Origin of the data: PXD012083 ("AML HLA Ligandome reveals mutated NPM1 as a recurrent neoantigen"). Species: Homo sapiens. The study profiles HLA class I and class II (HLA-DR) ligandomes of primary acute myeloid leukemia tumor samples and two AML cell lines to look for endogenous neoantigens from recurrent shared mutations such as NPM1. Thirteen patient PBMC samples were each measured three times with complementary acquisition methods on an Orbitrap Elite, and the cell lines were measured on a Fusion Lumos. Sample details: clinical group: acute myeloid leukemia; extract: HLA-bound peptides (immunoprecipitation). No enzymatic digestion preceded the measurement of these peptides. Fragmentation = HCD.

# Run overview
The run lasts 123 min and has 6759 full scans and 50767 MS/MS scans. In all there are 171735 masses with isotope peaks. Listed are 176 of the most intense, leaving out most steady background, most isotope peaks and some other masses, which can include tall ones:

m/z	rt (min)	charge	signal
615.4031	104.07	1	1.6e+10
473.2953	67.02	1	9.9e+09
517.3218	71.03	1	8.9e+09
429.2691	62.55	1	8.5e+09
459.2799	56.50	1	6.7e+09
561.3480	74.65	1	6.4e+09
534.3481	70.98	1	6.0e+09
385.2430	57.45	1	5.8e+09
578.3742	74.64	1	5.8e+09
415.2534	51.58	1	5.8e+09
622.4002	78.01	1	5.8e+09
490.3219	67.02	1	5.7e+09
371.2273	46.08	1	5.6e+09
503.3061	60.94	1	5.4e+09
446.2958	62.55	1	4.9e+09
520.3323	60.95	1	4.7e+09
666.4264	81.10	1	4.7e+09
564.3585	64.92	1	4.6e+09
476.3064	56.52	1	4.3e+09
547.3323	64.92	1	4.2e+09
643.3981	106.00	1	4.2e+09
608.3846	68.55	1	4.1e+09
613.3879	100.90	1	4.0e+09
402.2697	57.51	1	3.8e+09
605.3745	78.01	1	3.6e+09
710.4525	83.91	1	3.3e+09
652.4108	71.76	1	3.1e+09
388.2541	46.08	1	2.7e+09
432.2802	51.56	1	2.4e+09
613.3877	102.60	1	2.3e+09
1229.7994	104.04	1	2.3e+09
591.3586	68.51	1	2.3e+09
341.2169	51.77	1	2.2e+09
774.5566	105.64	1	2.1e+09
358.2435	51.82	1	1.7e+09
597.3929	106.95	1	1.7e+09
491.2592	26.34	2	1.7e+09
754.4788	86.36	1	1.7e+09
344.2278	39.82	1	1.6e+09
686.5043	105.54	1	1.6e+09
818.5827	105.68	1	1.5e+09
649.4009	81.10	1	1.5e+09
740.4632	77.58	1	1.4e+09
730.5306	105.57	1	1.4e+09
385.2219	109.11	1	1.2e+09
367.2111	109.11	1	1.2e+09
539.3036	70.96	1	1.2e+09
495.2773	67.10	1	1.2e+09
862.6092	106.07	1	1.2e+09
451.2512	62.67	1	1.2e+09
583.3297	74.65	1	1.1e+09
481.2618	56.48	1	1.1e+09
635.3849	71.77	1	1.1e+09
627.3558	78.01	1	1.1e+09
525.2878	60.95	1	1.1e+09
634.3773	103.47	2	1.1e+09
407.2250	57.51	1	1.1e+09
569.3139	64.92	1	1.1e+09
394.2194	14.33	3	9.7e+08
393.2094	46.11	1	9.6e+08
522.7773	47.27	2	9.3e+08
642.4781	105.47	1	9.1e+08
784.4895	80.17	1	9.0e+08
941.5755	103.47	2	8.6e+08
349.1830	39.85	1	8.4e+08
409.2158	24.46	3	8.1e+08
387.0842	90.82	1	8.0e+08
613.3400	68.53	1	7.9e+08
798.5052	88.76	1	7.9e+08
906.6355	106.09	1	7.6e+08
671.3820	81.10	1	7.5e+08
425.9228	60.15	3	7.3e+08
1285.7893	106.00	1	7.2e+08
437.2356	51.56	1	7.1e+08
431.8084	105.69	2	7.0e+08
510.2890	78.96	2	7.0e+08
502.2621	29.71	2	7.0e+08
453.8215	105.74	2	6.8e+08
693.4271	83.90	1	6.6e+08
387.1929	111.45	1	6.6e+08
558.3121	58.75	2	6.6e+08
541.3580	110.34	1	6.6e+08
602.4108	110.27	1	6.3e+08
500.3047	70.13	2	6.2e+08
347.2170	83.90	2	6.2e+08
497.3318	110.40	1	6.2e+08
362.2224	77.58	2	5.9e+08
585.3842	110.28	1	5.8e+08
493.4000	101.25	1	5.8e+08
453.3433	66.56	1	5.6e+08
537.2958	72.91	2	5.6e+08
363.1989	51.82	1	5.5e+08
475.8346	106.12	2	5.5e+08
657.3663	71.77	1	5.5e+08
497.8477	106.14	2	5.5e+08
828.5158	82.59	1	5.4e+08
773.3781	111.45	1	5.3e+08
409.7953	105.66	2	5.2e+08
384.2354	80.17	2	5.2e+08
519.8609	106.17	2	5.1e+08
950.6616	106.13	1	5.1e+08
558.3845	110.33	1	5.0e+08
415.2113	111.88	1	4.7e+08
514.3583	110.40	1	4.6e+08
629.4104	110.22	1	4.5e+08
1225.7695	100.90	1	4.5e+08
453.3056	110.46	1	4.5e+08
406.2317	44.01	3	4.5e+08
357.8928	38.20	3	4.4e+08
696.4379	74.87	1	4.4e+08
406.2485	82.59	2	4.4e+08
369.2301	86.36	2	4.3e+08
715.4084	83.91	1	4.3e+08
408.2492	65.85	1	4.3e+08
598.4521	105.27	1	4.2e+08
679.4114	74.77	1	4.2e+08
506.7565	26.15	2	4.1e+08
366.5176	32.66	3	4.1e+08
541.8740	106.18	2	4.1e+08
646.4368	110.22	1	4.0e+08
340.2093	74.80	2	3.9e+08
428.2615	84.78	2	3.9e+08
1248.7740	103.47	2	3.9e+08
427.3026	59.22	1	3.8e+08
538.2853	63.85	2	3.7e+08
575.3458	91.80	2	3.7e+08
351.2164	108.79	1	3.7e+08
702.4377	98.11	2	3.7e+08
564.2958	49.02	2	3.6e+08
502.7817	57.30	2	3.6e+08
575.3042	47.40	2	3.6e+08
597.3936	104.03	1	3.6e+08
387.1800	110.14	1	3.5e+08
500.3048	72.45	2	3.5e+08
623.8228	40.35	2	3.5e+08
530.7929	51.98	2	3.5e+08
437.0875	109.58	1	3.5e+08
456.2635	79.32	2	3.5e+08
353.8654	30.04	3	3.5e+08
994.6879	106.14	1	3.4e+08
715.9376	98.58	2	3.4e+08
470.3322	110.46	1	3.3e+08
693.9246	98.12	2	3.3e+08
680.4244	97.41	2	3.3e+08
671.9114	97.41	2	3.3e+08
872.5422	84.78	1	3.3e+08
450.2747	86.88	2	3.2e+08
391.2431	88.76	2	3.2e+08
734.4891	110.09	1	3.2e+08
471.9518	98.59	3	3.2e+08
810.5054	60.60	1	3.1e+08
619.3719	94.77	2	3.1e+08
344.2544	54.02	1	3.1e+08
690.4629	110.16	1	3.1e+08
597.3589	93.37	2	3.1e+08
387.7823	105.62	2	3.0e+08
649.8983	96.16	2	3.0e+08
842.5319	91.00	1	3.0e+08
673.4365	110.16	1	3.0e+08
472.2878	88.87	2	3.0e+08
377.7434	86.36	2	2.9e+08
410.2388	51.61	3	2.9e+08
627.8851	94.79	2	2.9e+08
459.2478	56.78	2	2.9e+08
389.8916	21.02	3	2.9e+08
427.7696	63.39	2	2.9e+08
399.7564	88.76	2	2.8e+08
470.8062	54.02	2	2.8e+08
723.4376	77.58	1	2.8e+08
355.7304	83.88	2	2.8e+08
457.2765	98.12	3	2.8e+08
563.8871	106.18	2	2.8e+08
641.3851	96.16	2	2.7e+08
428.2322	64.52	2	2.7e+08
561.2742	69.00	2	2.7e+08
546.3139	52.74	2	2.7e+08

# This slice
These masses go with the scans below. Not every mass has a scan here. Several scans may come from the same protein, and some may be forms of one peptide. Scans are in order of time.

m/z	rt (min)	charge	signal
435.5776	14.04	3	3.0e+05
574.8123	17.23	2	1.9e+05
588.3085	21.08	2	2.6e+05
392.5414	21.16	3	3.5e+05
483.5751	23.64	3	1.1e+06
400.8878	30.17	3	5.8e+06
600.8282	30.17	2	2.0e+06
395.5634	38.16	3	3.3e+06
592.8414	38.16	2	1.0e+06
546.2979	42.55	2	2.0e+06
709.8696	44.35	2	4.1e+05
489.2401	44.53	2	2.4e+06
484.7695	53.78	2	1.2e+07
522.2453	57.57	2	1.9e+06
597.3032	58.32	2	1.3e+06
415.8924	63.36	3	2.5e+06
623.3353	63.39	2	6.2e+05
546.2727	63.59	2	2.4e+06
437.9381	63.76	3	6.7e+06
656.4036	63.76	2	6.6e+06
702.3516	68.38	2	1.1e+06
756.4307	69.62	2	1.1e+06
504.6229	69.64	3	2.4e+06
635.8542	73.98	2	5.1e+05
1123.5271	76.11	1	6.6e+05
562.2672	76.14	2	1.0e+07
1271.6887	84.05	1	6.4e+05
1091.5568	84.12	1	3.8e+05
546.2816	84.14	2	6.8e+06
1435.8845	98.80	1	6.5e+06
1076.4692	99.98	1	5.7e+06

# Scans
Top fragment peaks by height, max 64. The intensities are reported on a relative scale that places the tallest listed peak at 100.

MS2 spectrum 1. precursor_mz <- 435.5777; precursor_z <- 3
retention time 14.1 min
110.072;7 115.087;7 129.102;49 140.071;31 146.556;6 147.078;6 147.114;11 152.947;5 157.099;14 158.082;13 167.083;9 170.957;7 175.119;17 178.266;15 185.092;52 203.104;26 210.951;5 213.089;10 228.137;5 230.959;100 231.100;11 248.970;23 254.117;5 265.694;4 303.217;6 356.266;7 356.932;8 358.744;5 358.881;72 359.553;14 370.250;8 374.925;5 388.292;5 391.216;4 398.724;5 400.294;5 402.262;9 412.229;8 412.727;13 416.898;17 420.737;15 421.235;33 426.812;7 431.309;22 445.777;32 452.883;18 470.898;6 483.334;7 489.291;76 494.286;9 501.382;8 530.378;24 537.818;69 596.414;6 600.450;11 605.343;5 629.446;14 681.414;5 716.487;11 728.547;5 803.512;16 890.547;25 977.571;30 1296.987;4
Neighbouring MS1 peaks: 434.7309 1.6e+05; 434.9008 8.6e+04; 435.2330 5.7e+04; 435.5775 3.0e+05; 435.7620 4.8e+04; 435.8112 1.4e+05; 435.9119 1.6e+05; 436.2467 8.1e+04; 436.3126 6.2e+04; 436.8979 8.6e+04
Fragment annotation:
175.119  y1 +R
303.217  y2 +K
431.309  y3 +K
530.378  y4 +V
265.694  y4++
629.446  y5 +V
716.487  y6 +S
358.744  y6++
803.512  y7 +S
402.262  y7++
890.547  y8 +S
445.777  y8++
977.571  y9 +S
489.291  y9++
537.818  y10++ +P
358.881  y10+++
231.100  b2 +ET
213.089  b2-H2O
203.104  a2
356.266  int(VKK)
Putative peptide: ETPSSSSVVKKR 0.99
From: Phosphatidate phosphatase LPIN1 (LPIN1, Q14693)

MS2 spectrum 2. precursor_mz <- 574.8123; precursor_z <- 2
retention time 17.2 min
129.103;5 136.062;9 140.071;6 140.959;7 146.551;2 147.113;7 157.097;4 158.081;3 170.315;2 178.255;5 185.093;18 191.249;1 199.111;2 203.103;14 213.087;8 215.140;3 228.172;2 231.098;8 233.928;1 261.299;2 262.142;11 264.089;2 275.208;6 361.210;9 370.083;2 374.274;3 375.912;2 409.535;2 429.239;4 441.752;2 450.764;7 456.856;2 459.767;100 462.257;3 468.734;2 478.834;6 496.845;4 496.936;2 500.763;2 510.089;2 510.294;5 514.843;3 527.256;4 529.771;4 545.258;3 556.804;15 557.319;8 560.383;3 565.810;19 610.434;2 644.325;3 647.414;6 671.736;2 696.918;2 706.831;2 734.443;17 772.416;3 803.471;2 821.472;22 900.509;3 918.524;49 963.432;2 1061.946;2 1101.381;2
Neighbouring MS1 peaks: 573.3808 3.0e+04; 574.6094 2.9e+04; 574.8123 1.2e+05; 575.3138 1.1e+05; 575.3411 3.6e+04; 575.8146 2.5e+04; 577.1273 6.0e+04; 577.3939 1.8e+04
Relative to scan 1, the neutral mass is about 156.10 Da lighter. Recurring here: that scan's b2. Shifted by that mass: that scan's y2 to 147.113 (y1 here), y3 to 275.208 (y2 here), y4 to 374.274 (y3 here), y6 to 560.383 (y5 here), y7 to 647.414 (y6 here).
Fragment annotation:
147.113  y1 +K
275.208  y2 +K
374.274  y3 +V
560.383  y5 +SV
647.414  y6 +S
734.443  y7 +S
821.472  y8 +S
918.524  y9 +P
459.767  y9++
510.294  y10++ +T
231.098  b2 +ET
129.103  y1-H2O
803.471  y8-H2O
900.509  y9-H2O
450.764  y9-H2O++
213.087  b2-H2O
203.103  a2
565.810  parent-H2O++
157.097  int(PS-CO)
185.093  int(PS)
228.172  int(VK)
545.258  int(PSSSSV)
Putative peptide: ETPSSSSVVKK 0.99
From: Phosphatidate phosphatase LPIN1 (LPIN1, Q14693)

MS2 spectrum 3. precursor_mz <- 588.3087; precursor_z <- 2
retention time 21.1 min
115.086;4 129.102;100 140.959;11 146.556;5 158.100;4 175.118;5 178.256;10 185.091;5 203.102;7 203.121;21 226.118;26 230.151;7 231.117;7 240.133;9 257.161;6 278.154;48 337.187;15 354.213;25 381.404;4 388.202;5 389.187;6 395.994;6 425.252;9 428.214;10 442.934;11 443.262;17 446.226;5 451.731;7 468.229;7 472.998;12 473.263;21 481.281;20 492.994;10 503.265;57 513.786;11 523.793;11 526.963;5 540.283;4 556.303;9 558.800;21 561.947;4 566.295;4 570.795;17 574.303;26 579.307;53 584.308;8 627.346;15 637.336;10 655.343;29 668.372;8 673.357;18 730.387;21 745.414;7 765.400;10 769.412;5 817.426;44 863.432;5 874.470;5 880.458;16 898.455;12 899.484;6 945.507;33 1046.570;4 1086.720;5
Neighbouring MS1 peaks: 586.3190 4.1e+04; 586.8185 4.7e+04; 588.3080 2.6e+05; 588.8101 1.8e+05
Fragment annotation:
278.154  y2 +KM
503.265  y4 +PQ
574.303  y5 +A
337.187  y6++ +V
730.387  y7 +G
817.426  y8 +S
945.507  y9 +K
473.263  y9++
1046.570  y10 +T
523.793  y10++
446.226  b4
673.357  b7 +GVA
898.455  b9 +PQ
513.786  b10++ +K
388.202  y3-H2O
389.187  y3-NH3
428.214  b4-H2O
584.308  b6-H2O
655.343  b7-H2O
880.458  b9-H2O
203.102  a2
579.307  parent-H2O++
226.118  int(PQ)
230.151  int(TK)
257.161  int(QK)
354.213  int(PQK)
425.252  int(APQK)
Putative peptide: ETKSGVAPQKM 0.99
From: Protein OS-9 (OS9, Q13438)

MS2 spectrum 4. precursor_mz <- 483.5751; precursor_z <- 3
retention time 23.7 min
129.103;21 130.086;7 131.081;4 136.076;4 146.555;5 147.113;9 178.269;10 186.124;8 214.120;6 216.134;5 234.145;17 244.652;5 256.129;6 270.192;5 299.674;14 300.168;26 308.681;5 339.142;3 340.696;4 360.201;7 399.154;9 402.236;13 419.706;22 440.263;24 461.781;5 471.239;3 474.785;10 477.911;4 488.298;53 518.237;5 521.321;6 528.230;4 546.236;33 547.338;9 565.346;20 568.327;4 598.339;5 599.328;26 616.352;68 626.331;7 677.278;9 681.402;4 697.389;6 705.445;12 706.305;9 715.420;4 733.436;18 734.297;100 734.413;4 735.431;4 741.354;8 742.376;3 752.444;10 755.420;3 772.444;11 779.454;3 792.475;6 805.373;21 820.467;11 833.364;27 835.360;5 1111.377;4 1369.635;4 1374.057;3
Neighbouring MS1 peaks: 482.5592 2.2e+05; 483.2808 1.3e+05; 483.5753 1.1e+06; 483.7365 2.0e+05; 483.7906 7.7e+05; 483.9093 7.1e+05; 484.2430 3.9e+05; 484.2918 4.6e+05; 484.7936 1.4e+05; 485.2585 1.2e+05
Fragment annotation:
147.113  y1 +K
488.298  y5
244.652  y5++
616.352  y6 +Q
308.681  y6++
715.420  y7 +V
772.444  y8 +G
546.236  b4
677.278  b5 +M
339.142  b5++
734.297  b6 +G
833.364  b7 +V
129.103  y1-H2O
130.086  y1-NH3
599.328  y6-NH3
300.168  y6-NH3++
755.420  y8-NH3
528.230  b4-H2O
518.237  a4
706.305  a6
805.373  a7
Putative peptide: RMEEMGVQGGRAK 0.99
From: Protein CASC3 (CASC3, O15234)
Likely interfering peptide: RLPPTPASK, 2+, precursor 483.79. Ions: y2 234.145, b2 270.192, y4 402.236, b5 565.346, y7 697.389, b7 733.436, b8 820.467

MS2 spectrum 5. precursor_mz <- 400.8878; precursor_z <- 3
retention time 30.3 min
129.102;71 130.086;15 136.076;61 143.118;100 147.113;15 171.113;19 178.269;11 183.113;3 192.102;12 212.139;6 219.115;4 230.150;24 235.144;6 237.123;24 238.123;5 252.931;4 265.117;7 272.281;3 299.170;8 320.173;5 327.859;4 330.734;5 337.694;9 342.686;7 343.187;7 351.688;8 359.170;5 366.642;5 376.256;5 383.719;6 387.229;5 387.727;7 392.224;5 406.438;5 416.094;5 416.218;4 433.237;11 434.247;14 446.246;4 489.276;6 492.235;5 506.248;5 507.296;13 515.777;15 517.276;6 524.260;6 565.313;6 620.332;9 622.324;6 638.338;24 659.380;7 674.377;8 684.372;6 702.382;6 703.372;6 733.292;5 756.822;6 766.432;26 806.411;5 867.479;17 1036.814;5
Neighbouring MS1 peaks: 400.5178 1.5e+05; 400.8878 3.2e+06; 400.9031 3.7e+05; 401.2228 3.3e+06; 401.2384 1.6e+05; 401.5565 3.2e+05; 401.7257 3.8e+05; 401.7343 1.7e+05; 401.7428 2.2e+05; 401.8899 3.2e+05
Fragment annotation:
147.113  y1 +K
376.256  y3 +TK
507.296  y4 +M
638.338  y5 +M
766.432  y6 +K
383.719  y6++
867.479  y7 +T
434.247  y7++
515.777  y8++ +Y
565.313  y9++ +V
171.113  b2 +AV
129.102  y1-H2O
130.086  y1-NH3
620.332  y5-H2O
143.118  a2
212.139  int(TK-H2O)
230.150  int(TK)
237.123  int(YT-CO)
265.117  int(YT)
492.235  int(TKMM)
136.076  imm Y
238.123  int(YT-CO) 13C
Putative peptide: AVYTKMMTKK 0.99
From: Glucose-6-phosphate 1-dehydrogenase (G6PD, P11413)

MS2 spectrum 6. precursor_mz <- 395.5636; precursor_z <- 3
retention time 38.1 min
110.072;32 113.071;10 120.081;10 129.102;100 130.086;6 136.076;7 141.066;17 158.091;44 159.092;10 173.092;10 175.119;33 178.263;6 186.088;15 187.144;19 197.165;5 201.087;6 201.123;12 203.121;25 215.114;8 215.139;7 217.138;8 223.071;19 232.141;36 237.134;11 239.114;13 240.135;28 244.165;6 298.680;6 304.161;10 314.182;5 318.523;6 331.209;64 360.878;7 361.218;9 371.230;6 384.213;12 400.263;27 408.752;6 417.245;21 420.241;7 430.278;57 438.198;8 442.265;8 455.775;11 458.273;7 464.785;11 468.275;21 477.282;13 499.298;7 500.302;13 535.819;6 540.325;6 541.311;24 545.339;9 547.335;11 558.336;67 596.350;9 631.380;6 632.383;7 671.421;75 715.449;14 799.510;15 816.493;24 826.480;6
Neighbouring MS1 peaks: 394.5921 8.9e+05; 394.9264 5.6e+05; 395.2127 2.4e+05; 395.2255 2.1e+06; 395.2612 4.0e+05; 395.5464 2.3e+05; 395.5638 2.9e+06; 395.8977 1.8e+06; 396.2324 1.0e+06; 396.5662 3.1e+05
Fragment annotation:
175.119  y1 +R
232.141  y2 +G
331.209  y3 +V
430.278  y4 +V
558.336  y5 +Q
671.421  y6 +L
799.510  y7 +K
400.263  y7++
464.785  y8++ +E
500.302  y9++ +A
535.819  y10++ +A
186.088  b2 +NA
215.114  y2-NH3
541.311  y5-NH3
455.775  y8-H2O++
239.114  b3-H2O
468.275  b9-H2O++
158.091  a2
173.092  int(AE-CO)
201.087  int(AE)
371.230  int(EKL)
442.265  int(AEKL)
Putative peptide: NAAEKLQVVGR 0.99
From: D-3-phosphoglycerate dehydrogenase (PHGDH, O43175)
Likely interfering peptide: MVHTGLKLER, 3+, precursor 395.23. Ions: y2 304.161, y3 417.245, y4 545.339, y6 715.449, y7 816.493

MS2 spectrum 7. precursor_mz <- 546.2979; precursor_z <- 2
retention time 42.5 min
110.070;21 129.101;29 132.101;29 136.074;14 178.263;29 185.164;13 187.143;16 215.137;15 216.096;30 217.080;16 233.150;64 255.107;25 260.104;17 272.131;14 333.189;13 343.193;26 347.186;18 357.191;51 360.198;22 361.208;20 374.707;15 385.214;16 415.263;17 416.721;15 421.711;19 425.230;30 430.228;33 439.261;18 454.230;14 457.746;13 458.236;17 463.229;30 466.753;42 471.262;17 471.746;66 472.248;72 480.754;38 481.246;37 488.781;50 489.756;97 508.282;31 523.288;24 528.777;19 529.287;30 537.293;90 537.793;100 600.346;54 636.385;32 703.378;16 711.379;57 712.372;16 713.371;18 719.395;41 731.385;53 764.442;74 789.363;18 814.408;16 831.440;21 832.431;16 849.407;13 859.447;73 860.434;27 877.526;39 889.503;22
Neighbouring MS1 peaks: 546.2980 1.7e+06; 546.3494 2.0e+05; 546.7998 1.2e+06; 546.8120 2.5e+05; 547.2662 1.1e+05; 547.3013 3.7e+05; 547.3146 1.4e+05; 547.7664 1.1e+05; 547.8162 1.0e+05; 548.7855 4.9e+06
Fragment annotation:
132.101  y1 +I
233.150  y2 +T
361.208  y3 +Q
488.781  y8++
272.131  b2 +DR
385.214  b3 +I
472.248  b4 +S
600.346  b5 +K
731.385  b6 +M
859.447  b7 +Q
430.228  b7++
480.754  b8++ +T
215.137  y2-H2O
343.193  y3-H2O
255.107  b2-NH3
713.371  b6-H2O
357.191  b6-H2O++
421.711  b7-NH3++
471.746  b8-H2O++
537.293  parent-H2O++
537.793  parent-NH3++
260.104  int(MQ)
Putative peptide: DRISKMQTI 0.99
From: Dedicator of cytokinesis protein 10 (DOCK10, Q96BY6)

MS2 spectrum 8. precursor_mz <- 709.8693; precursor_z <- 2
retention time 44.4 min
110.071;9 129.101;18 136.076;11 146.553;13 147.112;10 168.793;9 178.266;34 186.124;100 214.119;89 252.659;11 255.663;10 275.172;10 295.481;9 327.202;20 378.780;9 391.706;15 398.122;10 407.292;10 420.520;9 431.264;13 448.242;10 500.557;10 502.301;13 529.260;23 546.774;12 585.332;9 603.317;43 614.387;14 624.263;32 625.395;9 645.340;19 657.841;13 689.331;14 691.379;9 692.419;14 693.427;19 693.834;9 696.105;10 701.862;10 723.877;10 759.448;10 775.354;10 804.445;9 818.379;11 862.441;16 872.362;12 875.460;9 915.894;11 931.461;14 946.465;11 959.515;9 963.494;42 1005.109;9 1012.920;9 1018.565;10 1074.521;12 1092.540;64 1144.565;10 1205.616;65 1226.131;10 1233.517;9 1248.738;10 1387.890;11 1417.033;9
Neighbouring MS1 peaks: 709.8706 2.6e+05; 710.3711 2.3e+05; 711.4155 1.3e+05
Fragment annotation:
147.112  y1 +K
275.172  y2 +Q
431.264  y4 +GV
502.301  y5 +A
759.448  y7 +KE
862.441  y8 +C
963.494  y9 +T
1092.540  y10 +E
546.774  y10++
1205.616  y11 +I
603.317  y11++
214.119  b2 +NV
327.202  b3 +I
1144.565  b11
129.101  y1-H2O
946.465  y9-NH3
1074.521  y10-H2O
186.124  a2
Putative peptide: NVIETCKEAGVQK 0.99
From: Sterol-4-alpha-carboxylate 3-dehydrogenase, decarboxylating (NSDHL, Q15738)

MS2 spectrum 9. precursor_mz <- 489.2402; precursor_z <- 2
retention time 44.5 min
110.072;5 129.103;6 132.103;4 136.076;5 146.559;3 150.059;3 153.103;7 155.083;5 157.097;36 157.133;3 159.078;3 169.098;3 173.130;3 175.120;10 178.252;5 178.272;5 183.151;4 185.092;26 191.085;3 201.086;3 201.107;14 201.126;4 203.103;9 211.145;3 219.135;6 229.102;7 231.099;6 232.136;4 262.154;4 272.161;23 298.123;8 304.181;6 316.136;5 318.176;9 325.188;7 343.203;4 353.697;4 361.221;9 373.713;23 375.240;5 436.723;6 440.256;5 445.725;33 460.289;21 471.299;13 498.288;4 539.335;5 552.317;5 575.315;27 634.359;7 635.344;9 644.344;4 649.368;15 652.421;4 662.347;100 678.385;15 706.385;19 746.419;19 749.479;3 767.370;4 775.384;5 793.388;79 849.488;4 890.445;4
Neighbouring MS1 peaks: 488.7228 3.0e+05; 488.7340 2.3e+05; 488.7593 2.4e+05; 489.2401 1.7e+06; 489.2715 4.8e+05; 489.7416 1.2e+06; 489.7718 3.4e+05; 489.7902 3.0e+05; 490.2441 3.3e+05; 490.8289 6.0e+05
Fragment annotation:
175.120  y1 +R
262.154  y2 +S
361.221  y3 +V
460.289  y4 +V
575.315  y5 +D
662.347  y6 +S
793.388  y7 +M
890.445  y8 +P
445.725  y8++
185.092  b2 +SP
316.136  b3 +M
644.344  y6-H2O
775.384  y7-H2O
436.723  y8-H2O++
298.123  b3-H2O
157.097  a2
201.107  int(PM-CO)
229.102  int(PM)
Putative peptide: SPMSDVVSR 0.99
From: IQ calmodulin-binding motif-containing protein 1 (IQCB1, Q15051)

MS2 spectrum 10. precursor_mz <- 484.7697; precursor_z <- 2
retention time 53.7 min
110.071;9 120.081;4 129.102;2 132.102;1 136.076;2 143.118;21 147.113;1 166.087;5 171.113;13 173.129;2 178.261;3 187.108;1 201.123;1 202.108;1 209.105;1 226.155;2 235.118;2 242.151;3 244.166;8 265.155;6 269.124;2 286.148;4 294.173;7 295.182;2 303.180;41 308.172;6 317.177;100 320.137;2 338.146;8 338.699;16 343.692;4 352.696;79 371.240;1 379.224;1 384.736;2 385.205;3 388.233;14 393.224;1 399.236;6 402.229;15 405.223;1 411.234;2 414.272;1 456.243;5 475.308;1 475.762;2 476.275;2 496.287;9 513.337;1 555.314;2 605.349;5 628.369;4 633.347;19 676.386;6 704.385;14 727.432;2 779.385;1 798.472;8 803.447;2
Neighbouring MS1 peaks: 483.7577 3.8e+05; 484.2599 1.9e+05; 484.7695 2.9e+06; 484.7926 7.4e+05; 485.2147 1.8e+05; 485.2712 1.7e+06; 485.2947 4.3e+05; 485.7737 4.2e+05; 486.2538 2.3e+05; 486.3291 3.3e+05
Fragment annotation:
166.087  y1 +F
265.155  y2 +V
286.148  b2 +ER
399.236  b3 +I
496.287  b4 +P
633.347  b5 +H
317.177  b5++
704.385  b6 +A
352.696  b6++
803.447  b7 +V
402.229  b7++
269.124  b2-NH3
308.172  b5-H2O++
343.692  b6-H2O++
393.224  b7-H2O++
371.240  a3
605.349  a5
676.386  a6
475.762  parent-H2O++
143.118  int(AV-CO)
171.113  int(AV)
209.105  int(HA)
235.118  int(PH)
405.223  int(PHAV)
110.071  imm H
120.081  imm F
Putative peptide: ERIPHAVF 0.99
From: Volume-regulated anion channel subunit LRRC8C (LRRC8C, Q8TDW0) (or a close relative)

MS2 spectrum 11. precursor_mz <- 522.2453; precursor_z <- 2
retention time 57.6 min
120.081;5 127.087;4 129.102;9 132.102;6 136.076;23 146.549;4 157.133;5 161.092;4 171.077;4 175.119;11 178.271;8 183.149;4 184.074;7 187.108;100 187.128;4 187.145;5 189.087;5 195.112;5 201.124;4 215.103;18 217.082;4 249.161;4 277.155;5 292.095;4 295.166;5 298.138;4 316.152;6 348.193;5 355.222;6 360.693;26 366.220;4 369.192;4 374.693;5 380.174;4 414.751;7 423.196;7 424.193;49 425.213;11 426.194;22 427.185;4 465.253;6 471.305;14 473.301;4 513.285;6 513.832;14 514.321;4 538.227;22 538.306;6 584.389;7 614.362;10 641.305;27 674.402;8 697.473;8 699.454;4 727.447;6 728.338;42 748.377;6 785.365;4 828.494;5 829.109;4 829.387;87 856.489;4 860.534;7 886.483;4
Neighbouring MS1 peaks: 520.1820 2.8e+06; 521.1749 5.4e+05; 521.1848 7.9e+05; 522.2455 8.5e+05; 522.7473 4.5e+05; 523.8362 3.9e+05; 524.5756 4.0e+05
Fragment annotation:
175.119  y1 +R
425.213  y3 +SY
538.306  y4 +I
641.305  y5 +C
728.338  y6 +S
829.387  y7 +T
215.103  b2 +DV
316.152  b3 +T
298.138  b3-H2O
187.108  a2
161.092  int(TS-CO)
171.077  int(TS-H2O)
189.087  int(TS)
201.124  int(VT)
292.095  int(TSC)
136.076  imm Y
Putative peptide: DVTSCISYR 0.99
From: Influenza virus NS1A-binding protein (IVNS1ABP, Q9Y6Y0)

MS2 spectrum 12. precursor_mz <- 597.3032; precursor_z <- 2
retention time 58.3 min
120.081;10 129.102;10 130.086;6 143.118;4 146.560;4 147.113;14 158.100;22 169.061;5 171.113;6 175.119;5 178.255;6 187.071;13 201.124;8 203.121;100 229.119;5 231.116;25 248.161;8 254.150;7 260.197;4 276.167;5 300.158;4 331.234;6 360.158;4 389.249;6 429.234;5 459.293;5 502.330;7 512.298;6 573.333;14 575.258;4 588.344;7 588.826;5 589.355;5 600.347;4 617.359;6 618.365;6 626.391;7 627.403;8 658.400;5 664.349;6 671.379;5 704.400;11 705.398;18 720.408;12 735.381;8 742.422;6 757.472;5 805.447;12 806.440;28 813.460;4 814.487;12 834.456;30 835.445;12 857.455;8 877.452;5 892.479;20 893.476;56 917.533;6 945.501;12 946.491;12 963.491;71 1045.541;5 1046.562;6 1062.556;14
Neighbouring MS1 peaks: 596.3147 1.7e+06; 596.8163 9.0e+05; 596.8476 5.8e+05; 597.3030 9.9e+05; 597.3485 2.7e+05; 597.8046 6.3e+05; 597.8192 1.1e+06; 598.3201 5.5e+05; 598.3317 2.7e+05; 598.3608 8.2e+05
Fragment annotation:
147.113  y1 +K
260.197  y2 +L
331.234  y3 +A
459.293  y4 +Q
573.333  y5 +N
720.408  y6 +F
834.456  y7 +N
963.491  y8 +E
1062.556  y9 +V
231.116  b2 +MV
360.158  b3 +E
129.102  y1-H2O
130.086  y1-NH3
1045.541  y9-NH3
203.121  a2
201.124  int(VE-CO)
229.119  int(VE)
120.081  imm F
Putative peptide: MVENFNQALK 0.99
From: Biogenesis of lysosome-related organelles complex 1 subunit 1 (BLOC1S1, P78537)
Likely interfering peptide: EGISTSDIITR, 2+, precursor 596.31. Ions: y1 175.119, b2 187.071, y2 276.167, b3 300.158, y3 389.249, y5 617.359, y7 805.447, y8 892.479

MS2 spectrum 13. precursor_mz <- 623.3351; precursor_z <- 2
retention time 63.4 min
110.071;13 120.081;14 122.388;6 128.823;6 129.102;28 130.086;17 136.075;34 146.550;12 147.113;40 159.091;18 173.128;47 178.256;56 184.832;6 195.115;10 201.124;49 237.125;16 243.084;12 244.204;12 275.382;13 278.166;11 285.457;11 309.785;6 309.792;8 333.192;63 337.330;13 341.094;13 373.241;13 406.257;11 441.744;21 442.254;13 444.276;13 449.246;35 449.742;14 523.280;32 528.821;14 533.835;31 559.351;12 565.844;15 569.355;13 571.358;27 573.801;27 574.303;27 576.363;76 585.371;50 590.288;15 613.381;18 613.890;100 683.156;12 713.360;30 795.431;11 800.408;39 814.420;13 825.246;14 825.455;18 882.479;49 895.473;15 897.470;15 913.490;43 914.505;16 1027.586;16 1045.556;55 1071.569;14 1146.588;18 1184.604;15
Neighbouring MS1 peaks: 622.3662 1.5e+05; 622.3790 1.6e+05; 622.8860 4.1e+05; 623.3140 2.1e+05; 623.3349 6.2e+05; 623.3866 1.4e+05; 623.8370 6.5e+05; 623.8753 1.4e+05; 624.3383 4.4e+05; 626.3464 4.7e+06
Fragment annotation:
147.113  y1 +K
333.192  y2 +W
559.351  y4 +LI
825.455  y6 +HE
882.479  y7 +G
441.744  y7++
1045.556  y8 +Y
523.280  y8++
1146.588  y9 +T
573.801  y9++
201.124  b2 +VT
800.408  b7
913.490  b8 +I
129.102  y1-H2O
130.086  y1-NH3
895.473  b8-H2O
173.128  a2
110.071  imm H
136.075  imm Y
159.091  imm W
574.303  y9++ 13C
Putative peptide: VTYGHELIWK 0.99
From: Presenilin-associated rhomboid-like protein, mitochondrial (PARL, Q9H300)

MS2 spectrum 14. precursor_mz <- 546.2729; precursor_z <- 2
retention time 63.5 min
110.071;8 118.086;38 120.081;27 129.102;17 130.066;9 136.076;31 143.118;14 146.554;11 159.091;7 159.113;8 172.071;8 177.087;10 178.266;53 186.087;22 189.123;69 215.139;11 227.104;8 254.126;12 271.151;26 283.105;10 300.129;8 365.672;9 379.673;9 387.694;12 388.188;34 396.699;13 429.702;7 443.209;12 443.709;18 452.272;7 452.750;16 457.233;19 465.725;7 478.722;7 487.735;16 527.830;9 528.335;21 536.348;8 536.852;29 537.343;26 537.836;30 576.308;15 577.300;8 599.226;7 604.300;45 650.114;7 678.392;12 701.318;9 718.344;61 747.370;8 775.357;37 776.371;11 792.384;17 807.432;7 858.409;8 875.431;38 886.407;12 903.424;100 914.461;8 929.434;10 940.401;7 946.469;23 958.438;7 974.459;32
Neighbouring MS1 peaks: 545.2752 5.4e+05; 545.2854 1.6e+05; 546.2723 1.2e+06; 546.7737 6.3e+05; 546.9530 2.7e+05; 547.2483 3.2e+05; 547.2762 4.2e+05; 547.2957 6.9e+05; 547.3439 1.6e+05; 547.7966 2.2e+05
Fragment annotation:
118.086  y1 +V
189.123  y2 +A
271.151  b2 +NR
457.233  b3 +W
604.300  b4 +F
718.344  b5 +N
775.357  b6 +G
388.188  b6++
903.424  b7 +Q
974.459  b8 +A
487.735  b8++
254.126  b2-NH3
701.318  b5-NH3
379.673  b6-NH3++
443.209  b7-H2O++
576.308  a4
747.370  a6
875.431  a7
946.469  a8
172.071  int(NG)
186.087  int(GQ)
300.129  int(NGQ)
120.081  imm F
159.091  imm W
Putative peptide: NRWFNGQAV 0.99
From: Splicing factor U2AF 26 kDa subunit (U2AF1L4, Q8WU68)

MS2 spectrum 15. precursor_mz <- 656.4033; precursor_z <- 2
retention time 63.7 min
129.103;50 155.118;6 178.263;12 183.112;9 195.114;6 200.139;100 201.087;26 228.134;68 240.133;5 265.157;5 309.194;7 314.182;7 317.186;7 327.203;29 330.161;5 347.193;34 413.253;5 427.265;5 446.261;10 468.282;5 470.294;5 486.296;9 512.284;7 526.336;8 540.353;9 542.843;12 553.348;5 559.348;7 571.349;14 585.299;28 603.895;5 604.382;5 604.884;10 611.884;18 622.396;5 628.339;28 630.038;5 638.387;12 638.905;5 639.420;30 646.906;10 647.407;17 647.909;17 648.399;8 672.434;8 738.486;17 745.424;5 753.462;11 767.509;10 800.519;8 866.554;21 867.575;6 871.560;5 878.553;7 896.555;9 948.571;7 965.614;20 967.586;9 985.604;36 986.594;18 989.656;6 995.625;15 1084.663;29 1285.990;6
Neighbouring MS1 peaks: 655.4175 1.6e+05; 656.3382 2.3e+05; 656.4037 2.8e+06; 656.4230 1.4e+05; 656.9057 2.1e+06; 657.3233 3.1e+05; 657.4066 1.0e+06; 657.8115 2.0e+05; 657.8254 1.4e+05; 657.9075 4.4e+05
Fragment annotation:
347.193  y3 +KEA
446.261  y4 +V
559.348  y5 +L
672.434  y6 +L
800.519  y7 +K
871.560  y8 +A
985.604  y9 +N
1084.663  y10 +V
542.843  y10++
228.134  b2 +NL
327.203  b3 +V
512.284  b5 +NA
753.462  b7 +KL
866.554  b8 +L
965.614  b9 +V
611.884  b11++ +KE
201.087  y2-H2O
967.586  y9-H2O
309.194  b3-H2O
200.139  a2
647.407  parent-H2O++
314.182  int(NAK)
413.253  int(VNAK)
427.265  int(NAKL)
470.294  int(LVKE)
647.909  parent-H2O++ 13C
Putative peptide: NLVNAKLLVKEA 0.99
From: D-3-phosphoglycerate dehydrogenase (PHGDH, O43175)

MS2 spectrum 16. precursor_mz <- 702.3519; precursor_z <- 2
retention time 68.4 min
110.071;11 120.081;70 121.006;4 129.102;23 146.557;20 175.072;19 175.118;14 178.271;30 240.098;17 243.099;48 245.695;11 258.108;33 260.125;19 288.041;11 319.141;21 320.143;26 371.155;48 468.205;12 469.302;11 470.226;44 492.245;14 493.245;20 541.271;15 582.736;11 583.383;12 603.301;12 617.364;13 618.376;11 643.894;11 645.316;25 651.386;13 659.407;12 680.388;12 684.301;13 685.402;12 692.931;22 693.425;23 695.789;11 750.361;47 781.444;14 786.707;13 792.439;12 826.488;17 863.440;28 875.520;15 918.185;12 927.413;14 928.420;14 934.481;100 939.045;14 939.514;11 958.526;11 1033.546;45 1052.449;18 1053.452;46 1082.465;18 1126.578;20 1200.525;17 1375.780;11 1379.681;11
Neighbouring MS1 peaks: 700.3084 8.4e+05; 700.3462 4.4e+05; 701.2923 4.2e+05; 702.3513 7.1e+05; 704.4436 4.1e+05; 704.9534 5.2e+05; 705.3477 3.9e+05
Fragment annotation:
750.361  y7
863.440  y8 +L
934.481  y9 +A
1033.546  y10 +V
243.099  b2 +(ac)-AE
371.155  b3 +Q
470.226  b4 +V
541.271  b5 +A
1126.578  b10
645.316  y6-H2O
Putative peptide: (ac)-AEQVALSRTQVCG 0.99
From: Glucose-6-phosphate 1-dehydrogenase (G6PD, P11413)

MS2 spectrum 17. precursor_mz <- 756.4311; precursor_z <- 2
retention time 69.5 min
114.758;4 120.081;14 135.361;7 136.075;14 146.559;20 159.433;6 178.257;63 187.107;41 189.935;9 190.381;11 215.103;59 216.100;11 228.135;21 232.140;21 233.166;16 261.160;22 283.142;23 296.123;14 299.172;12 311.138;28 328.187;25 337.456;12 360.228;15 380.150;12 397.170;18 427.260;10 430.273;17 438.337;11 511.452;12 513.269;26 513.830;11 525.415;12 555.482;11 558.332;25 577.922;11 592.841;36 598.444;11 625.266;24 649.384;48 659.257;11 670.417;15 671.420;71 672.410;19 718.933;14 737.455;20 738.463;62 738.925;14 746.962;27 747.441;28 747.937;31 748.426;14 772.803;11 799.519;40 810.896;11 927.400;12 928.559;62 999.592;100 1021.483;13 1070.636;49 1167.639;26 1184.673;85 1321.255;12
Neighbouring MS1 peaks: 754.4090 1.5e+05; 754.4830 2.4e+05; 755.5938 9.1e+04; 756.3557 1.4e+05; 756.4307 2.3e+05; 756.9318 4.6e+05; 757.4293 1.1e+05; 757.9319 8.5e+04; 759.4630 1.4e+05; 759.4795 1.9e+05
Compared with scan 6, the neutral mass is about 327.18 Da heavier. Shared peaks include scan 6's y2, y4, y5, y6 and y7. Shifted by that mass: that scan's b2 to 513.269 (b5 here).
Fragment annotation:
232.140  y2 +GR
430.273  y4 +VV
558.332  y5 +Q
671.420  y6 +L
799.519  y7 +K
928.559  y8 +E
999.592  y9 +A
1070.636  y10 +A
1184.673  y11 +N
592.841  y11++
649.384  y12++ +I
215.103  b2 +DV
328.187  b3 +I
513.269  b5 +NA
1167.639  y11-NH3
187.107  a2
228.135  int(IN)
299.172  int(INA)
Putative peptide: DVINAAEKLQVVGR 0.99
From: D-3-phosphoglycerate dehydrogenase (PHGDH, O43175)

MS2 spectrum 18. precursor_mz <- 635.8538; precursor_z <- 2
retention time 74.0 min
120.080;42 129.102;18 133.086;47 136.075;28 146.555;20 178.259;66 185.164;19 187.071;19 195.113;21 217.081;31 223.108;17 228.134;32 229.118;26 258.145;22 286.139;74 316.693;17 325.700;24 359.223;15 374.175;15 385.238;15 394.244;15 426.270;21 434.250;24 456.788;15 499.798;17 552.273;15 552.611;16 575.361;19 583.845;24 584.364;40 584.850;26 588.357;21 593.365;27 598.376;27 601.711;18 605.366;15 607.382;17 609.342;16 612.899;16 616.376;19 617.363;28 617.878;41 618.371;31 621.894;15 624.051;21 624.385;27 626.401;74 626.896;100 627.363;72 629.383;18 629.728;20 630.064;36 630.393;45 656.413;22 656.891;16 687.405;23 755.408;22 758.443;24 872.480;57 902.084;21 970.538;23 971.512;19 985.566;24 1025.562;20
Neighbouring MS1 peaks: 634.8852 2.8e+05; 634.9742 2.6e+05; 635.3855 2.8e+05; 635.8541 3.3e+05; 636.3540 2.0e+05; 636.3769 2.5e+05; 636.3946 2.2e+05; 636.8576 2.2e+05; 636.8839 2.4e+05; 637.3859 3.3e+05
Fragment annotation:
359.223  y3 +LQV
687.405  y6 +AEK
758.443  y7 +A
872.480  y8 +N
985.566  y9 +I
187.071  b2 +AD
286.139  b3 +V
1025.562  b10
228.134  y2-H2O
229.118  y2-NH3
258.145  a3
Putative peptide: ADVINAAEKLQV 0.99
From: D-3-phosphoglycerate dehydrogenase (PHGDH, O43175)

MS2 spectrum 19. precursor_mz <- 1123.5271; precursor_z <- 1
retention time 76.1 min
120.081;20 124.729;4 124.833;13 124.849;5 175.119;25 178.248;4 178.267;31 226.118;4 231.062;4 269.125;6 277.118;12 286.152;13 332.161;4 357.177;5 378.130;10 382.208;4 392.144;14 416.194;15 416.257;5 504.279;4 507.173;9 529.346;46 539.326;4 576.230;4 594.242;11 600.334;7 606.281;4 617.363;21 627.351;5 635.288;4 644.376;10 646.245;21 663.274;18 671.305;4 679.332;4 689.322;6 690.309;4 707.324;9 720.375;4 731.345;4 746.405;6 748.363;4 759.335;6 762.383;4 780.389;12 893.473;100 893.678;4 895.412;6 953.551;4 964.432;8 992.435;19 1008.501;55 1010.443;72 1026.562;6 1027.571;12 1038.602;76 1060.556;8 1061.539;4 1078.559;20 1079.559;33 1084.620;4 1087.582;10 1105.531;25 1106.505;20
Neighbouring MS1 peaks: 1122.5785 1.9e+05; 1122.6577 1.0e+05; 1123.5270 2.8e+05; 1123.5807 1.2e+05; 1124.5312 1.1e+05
Fragment annotation:
617.363  y5
746.405  y6 +E
893.473  y7 +F
1008.501  y8 +D
231.062  b2 +DD
378.130  b3 +F
507.173  b4 +E
663.274  b5 +R
992.435  b8 +ISE
600.334  y5-NH3
646.245  b5-NH3
759.335  b6-NH3
964.432  a8
1106.505  parent-NH3
392.144  int(DFE)
120.081  imm F
Putative peptide: DDFERISEL 0.99
From: Dual specificity mitogen-activated protein kinase kinase 2 (MAP2K2, P36507)

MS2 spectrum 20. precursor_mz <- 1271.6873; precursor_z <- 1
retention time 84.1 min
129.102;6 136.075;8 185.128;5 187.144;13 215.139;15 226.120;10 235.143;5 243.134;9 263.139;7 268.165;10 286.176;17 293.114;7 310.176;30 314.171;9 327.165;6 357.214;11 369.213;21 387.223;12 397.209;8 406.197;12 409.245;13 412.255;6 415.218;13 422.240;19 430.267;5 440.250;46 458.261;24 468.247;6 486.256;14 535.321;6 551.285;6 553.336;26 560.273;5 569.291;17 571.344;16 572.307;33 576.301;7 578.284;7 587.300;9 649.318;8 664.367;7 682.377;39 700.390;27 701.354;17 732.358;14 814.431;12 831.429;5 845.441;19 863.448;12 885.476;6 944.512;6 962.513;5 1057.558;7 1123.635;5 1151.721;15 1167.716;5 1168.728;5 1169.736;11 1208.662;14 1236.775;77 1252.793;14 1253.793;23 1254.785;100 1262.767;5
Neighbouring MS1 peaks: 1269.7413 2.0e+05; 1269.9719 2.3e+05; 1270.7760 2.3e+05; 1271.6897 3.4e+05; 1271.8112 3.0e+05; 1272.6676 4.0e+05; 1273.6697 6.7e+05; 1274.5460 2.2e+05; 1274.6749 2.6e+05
Fragment annotation:
310.176  y2 +YK
409.245  y3 +V
572.307  y4 +Y
701.354  y5 +E
814.431  y6 +L
885.476  y7 +A
1057.558  y9 +AT
215.139  b2 +TI
286.176  b3 +A
387.223  b4 +T
458.261  b5 +A
571.344  b6 +L
700.390  b7 +E
863.448  b8 +Y
962.513  b9 +V
129.102  y1-H2O
440.250  b5-H2O
553.336  b6-H2O
682.377  b7-H2O
845.441  b8-H2O
944.512  b9-H2O
187.144  a2
430.267  a5
185.128  int(IA)
235.143  int(YV-CO)
243.134  int(LE)
263.139  int(YV)
293.114  int(EY)
314.171  int(ALE)
357.214  int(IATA)
406.197  int(LEY)
415.218  int(TALE)
136.075  imm Y
Putative peptide: TIATALEYVYK 0.99
From: Biogenesis of lysosome-related organelles complex 1 subunit 1 (BLOC1S1, P78537)

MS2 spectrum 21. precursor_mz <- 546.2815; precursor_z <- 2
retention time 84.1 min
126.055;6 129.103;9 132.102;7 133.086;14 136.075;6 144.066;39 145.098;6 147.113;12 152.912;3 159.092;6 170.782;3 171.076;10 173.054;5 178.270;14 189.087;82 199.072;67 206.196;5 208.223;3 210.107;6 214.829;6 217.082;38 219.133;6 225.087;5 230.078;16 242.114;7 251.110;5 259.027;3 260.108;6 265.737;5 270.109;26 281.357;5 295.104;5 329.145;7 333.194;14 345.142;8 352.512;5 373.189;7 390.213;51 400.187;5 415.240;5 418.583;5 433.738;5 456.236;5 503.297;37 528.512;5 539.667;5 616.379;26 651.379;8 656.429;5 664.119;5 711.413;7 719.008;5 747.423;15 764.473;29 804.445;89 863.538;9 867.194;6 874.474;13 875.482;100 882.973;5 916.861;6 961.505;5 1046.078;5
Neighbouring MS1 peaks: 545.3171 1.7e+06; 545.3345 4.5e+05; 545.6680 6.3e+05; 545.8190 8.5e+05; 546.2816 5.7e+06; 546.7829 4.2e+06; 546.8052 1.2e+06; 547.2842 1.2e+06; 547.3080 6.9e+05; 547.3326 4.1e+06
Fragment annotation:
147.113  y1 +K
333.194  y2 +W
390.213  y3 +G
503.297  y4 +L
616.379  y5 +I
747.423  y6 +M
804.445  y7 +G
875.482  y8 +A
217.082  b2 +DT
345.142  b4 +AG
129.103  y1-H2O
373.189  y3-NH3
199.072  b2-H2O
270.109  b3-H2O
189.087  a2
260.108  int(AGM)
415.240  int(GMIL)
159.092  imm W
Putative peptide: DTAGMILGWK 0.99
From: Presenilin-associated rhomboid-like protein, mitochondrial (PARL, Q9H300)
Likely interfering peptide: DNVIRIYSL, 2+, precursor 546.81. Ions: y1 132.102, y2 219.133, b2 230.078, b3 329.145, y5 651.379, b6 711.413, y7 863.538, b7 874.474, b8 961.505

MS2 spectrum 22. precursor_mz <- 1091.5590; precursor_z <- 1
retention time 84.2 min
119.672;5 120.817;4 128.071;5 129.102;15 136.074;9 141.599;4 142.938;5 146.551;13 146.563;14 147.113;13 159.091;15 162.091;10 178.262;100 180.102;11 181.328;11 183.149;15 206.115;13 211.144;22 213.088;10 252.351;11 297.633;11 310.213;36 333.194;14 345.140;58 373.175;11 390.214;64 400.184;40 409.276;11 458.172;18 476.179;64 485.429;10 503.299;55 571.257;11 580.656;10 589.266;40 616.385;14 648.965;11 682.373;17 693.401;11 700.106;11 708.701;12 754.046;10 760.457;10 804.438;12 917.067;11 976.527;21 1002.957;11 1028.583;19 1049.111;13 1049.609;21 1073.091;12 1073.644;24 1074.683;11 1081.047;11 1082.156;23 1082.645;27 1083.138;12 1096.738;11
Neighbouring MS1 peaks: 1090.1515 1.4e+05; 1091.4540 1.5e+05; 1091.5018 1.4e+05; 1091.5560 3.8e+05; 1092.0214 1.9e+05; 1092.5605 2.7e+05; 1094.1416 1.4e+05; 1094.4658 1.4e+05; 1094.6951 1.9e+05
The same neutral mass as scan 21, at another charge and at about the same time. The peaks in common include scan 21's b4, y1, y2, y3, y4, y5 and y7.
Fragment annotation:
147.113  y1 +K
333.194  y2 +W
390.214  y3 +G
503.299  y4 +L
616.385  y5 +I
804.438  y7 +GM
976.527  y9 +TA
345.140  b4
476.179  b5 +M
589.266  b6 +I
129.102  y1-H2O
458.172  b5-H2O
571.257  b6-H2O
159.091  imm W
Putative peptide: DTAGMILGWK 0.99
From: Presenilin-associated rhomboid-like protein, mitochondrial (PARL, Q9H300)

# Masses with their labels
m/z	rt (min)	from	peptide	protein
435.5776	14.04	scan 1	ETPSSSSVVKKR	LPIN1
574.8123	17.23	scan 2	ETPSSSSVVKK	LPIN1
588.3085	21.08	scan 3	ETKSGVAPQKM	OS9
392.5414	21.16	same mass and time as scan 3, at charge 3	ETKSGVAPQKM	OS9
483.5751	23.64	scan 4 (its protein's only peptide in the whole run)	RMEEMGVQGGRAK	CASC3 (rests on one peptide)
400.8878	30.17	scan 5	AVYTKMMTKK	G6PD
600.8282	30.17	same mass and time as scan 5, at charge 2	AVYTKMMTKK	G6PD
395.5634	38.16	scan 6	NAAEKLQVVGR	PHGDH
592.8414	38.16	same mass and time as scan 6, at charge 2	NAAEKLQVVGR	PHGDH
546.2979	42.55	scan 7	DRISKMQTI	DOCK10
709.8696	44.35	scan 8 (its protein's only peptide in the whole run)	NVIETCKEAGVQK	NSDHL (rests on one peptide)
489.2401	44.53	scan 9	SPMSDVVSR	IQCB1
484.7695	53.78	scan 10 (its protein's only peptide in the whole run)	ERIPHAVF	LRRC8C (or a close relative) (rests on one peptide)
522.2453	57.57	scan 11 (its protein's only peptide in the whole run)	DVTSCISYR	IVNS1ABP (rests on one peptide)
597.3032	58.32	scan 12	MVENFNQALK	BLOC1S1
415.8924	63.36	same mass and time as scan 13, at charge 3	VTYGHELIWK	PARL
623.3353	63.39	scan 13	VTYGHELIWK	PARL
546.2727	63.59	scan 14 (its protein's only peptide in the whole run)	NRWFNGQAV	U2AF1L4 (rests on one peptide)
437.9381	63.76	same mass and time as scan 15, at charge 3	NLVNAKLLVKEA	PHGDH
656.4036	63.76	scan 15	NLVNAKLLVKEA	PHGDH
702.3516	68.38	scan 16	(ac)-AEQVALSRTQVCG	G6PD
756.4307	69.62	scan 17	DVINAAEKLQVVGR	PHGDH
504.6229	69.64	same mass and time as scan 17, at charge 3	DVINAAEKLQVVGR	PHGDH
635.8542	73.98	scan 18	ADVINAAEKLQV	PHGDH
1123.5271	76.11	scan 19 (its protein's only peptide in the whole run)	DDFERISEL	MAP2K2 (rests on one peptide)
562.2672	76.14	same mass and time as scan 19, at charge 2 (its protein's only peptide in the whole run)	DDFERISEL	MAP2K2 (rests on one peptide)
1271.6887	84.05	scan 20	TIATALEYVYK	BLOC1S1
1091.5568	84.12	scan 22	DTAGMILGWK	PARL
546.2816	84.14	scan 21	DTAGMILGWK	PARL
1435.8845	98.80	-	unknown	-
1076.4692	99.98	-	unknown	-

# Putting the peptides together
- Scans 1 and 2: 2 peptides of Phosphatidate phosphatase LPIN1 (LPIN1, Q14693). These scans cover residues 144-155 of its 890 residues.
- Scans 5 and 16: 2 peptides of Glucose-6-phosphate 1-dehydrogenase (G6PD, P11413). These scans cover residues 2-14 and 399-408 of its 515 residues.
- Scans 6, 15, 17 and 18: 4 peptides of D-3-phosphoglycerate dehydrogenase (PHGDH, O43175). These scans cover residues 61-75 and 389-400 of its 533 residues.
- Scans 12 and 20: 2 peptides of Biogenesis of lysosome-related organelles complex 1 subunit 1 (BLOC1S1, P78537). These scans cover residues 108-117 and 135-145 of its 153 residues.
- Scans 13, 21 and 22: 2 peptides of Presenilin-associated rhomboid-like protein, mitochondrial (PARL, Q9H300). These scans cover residues 319-328 and 346-355 of its 379 residues.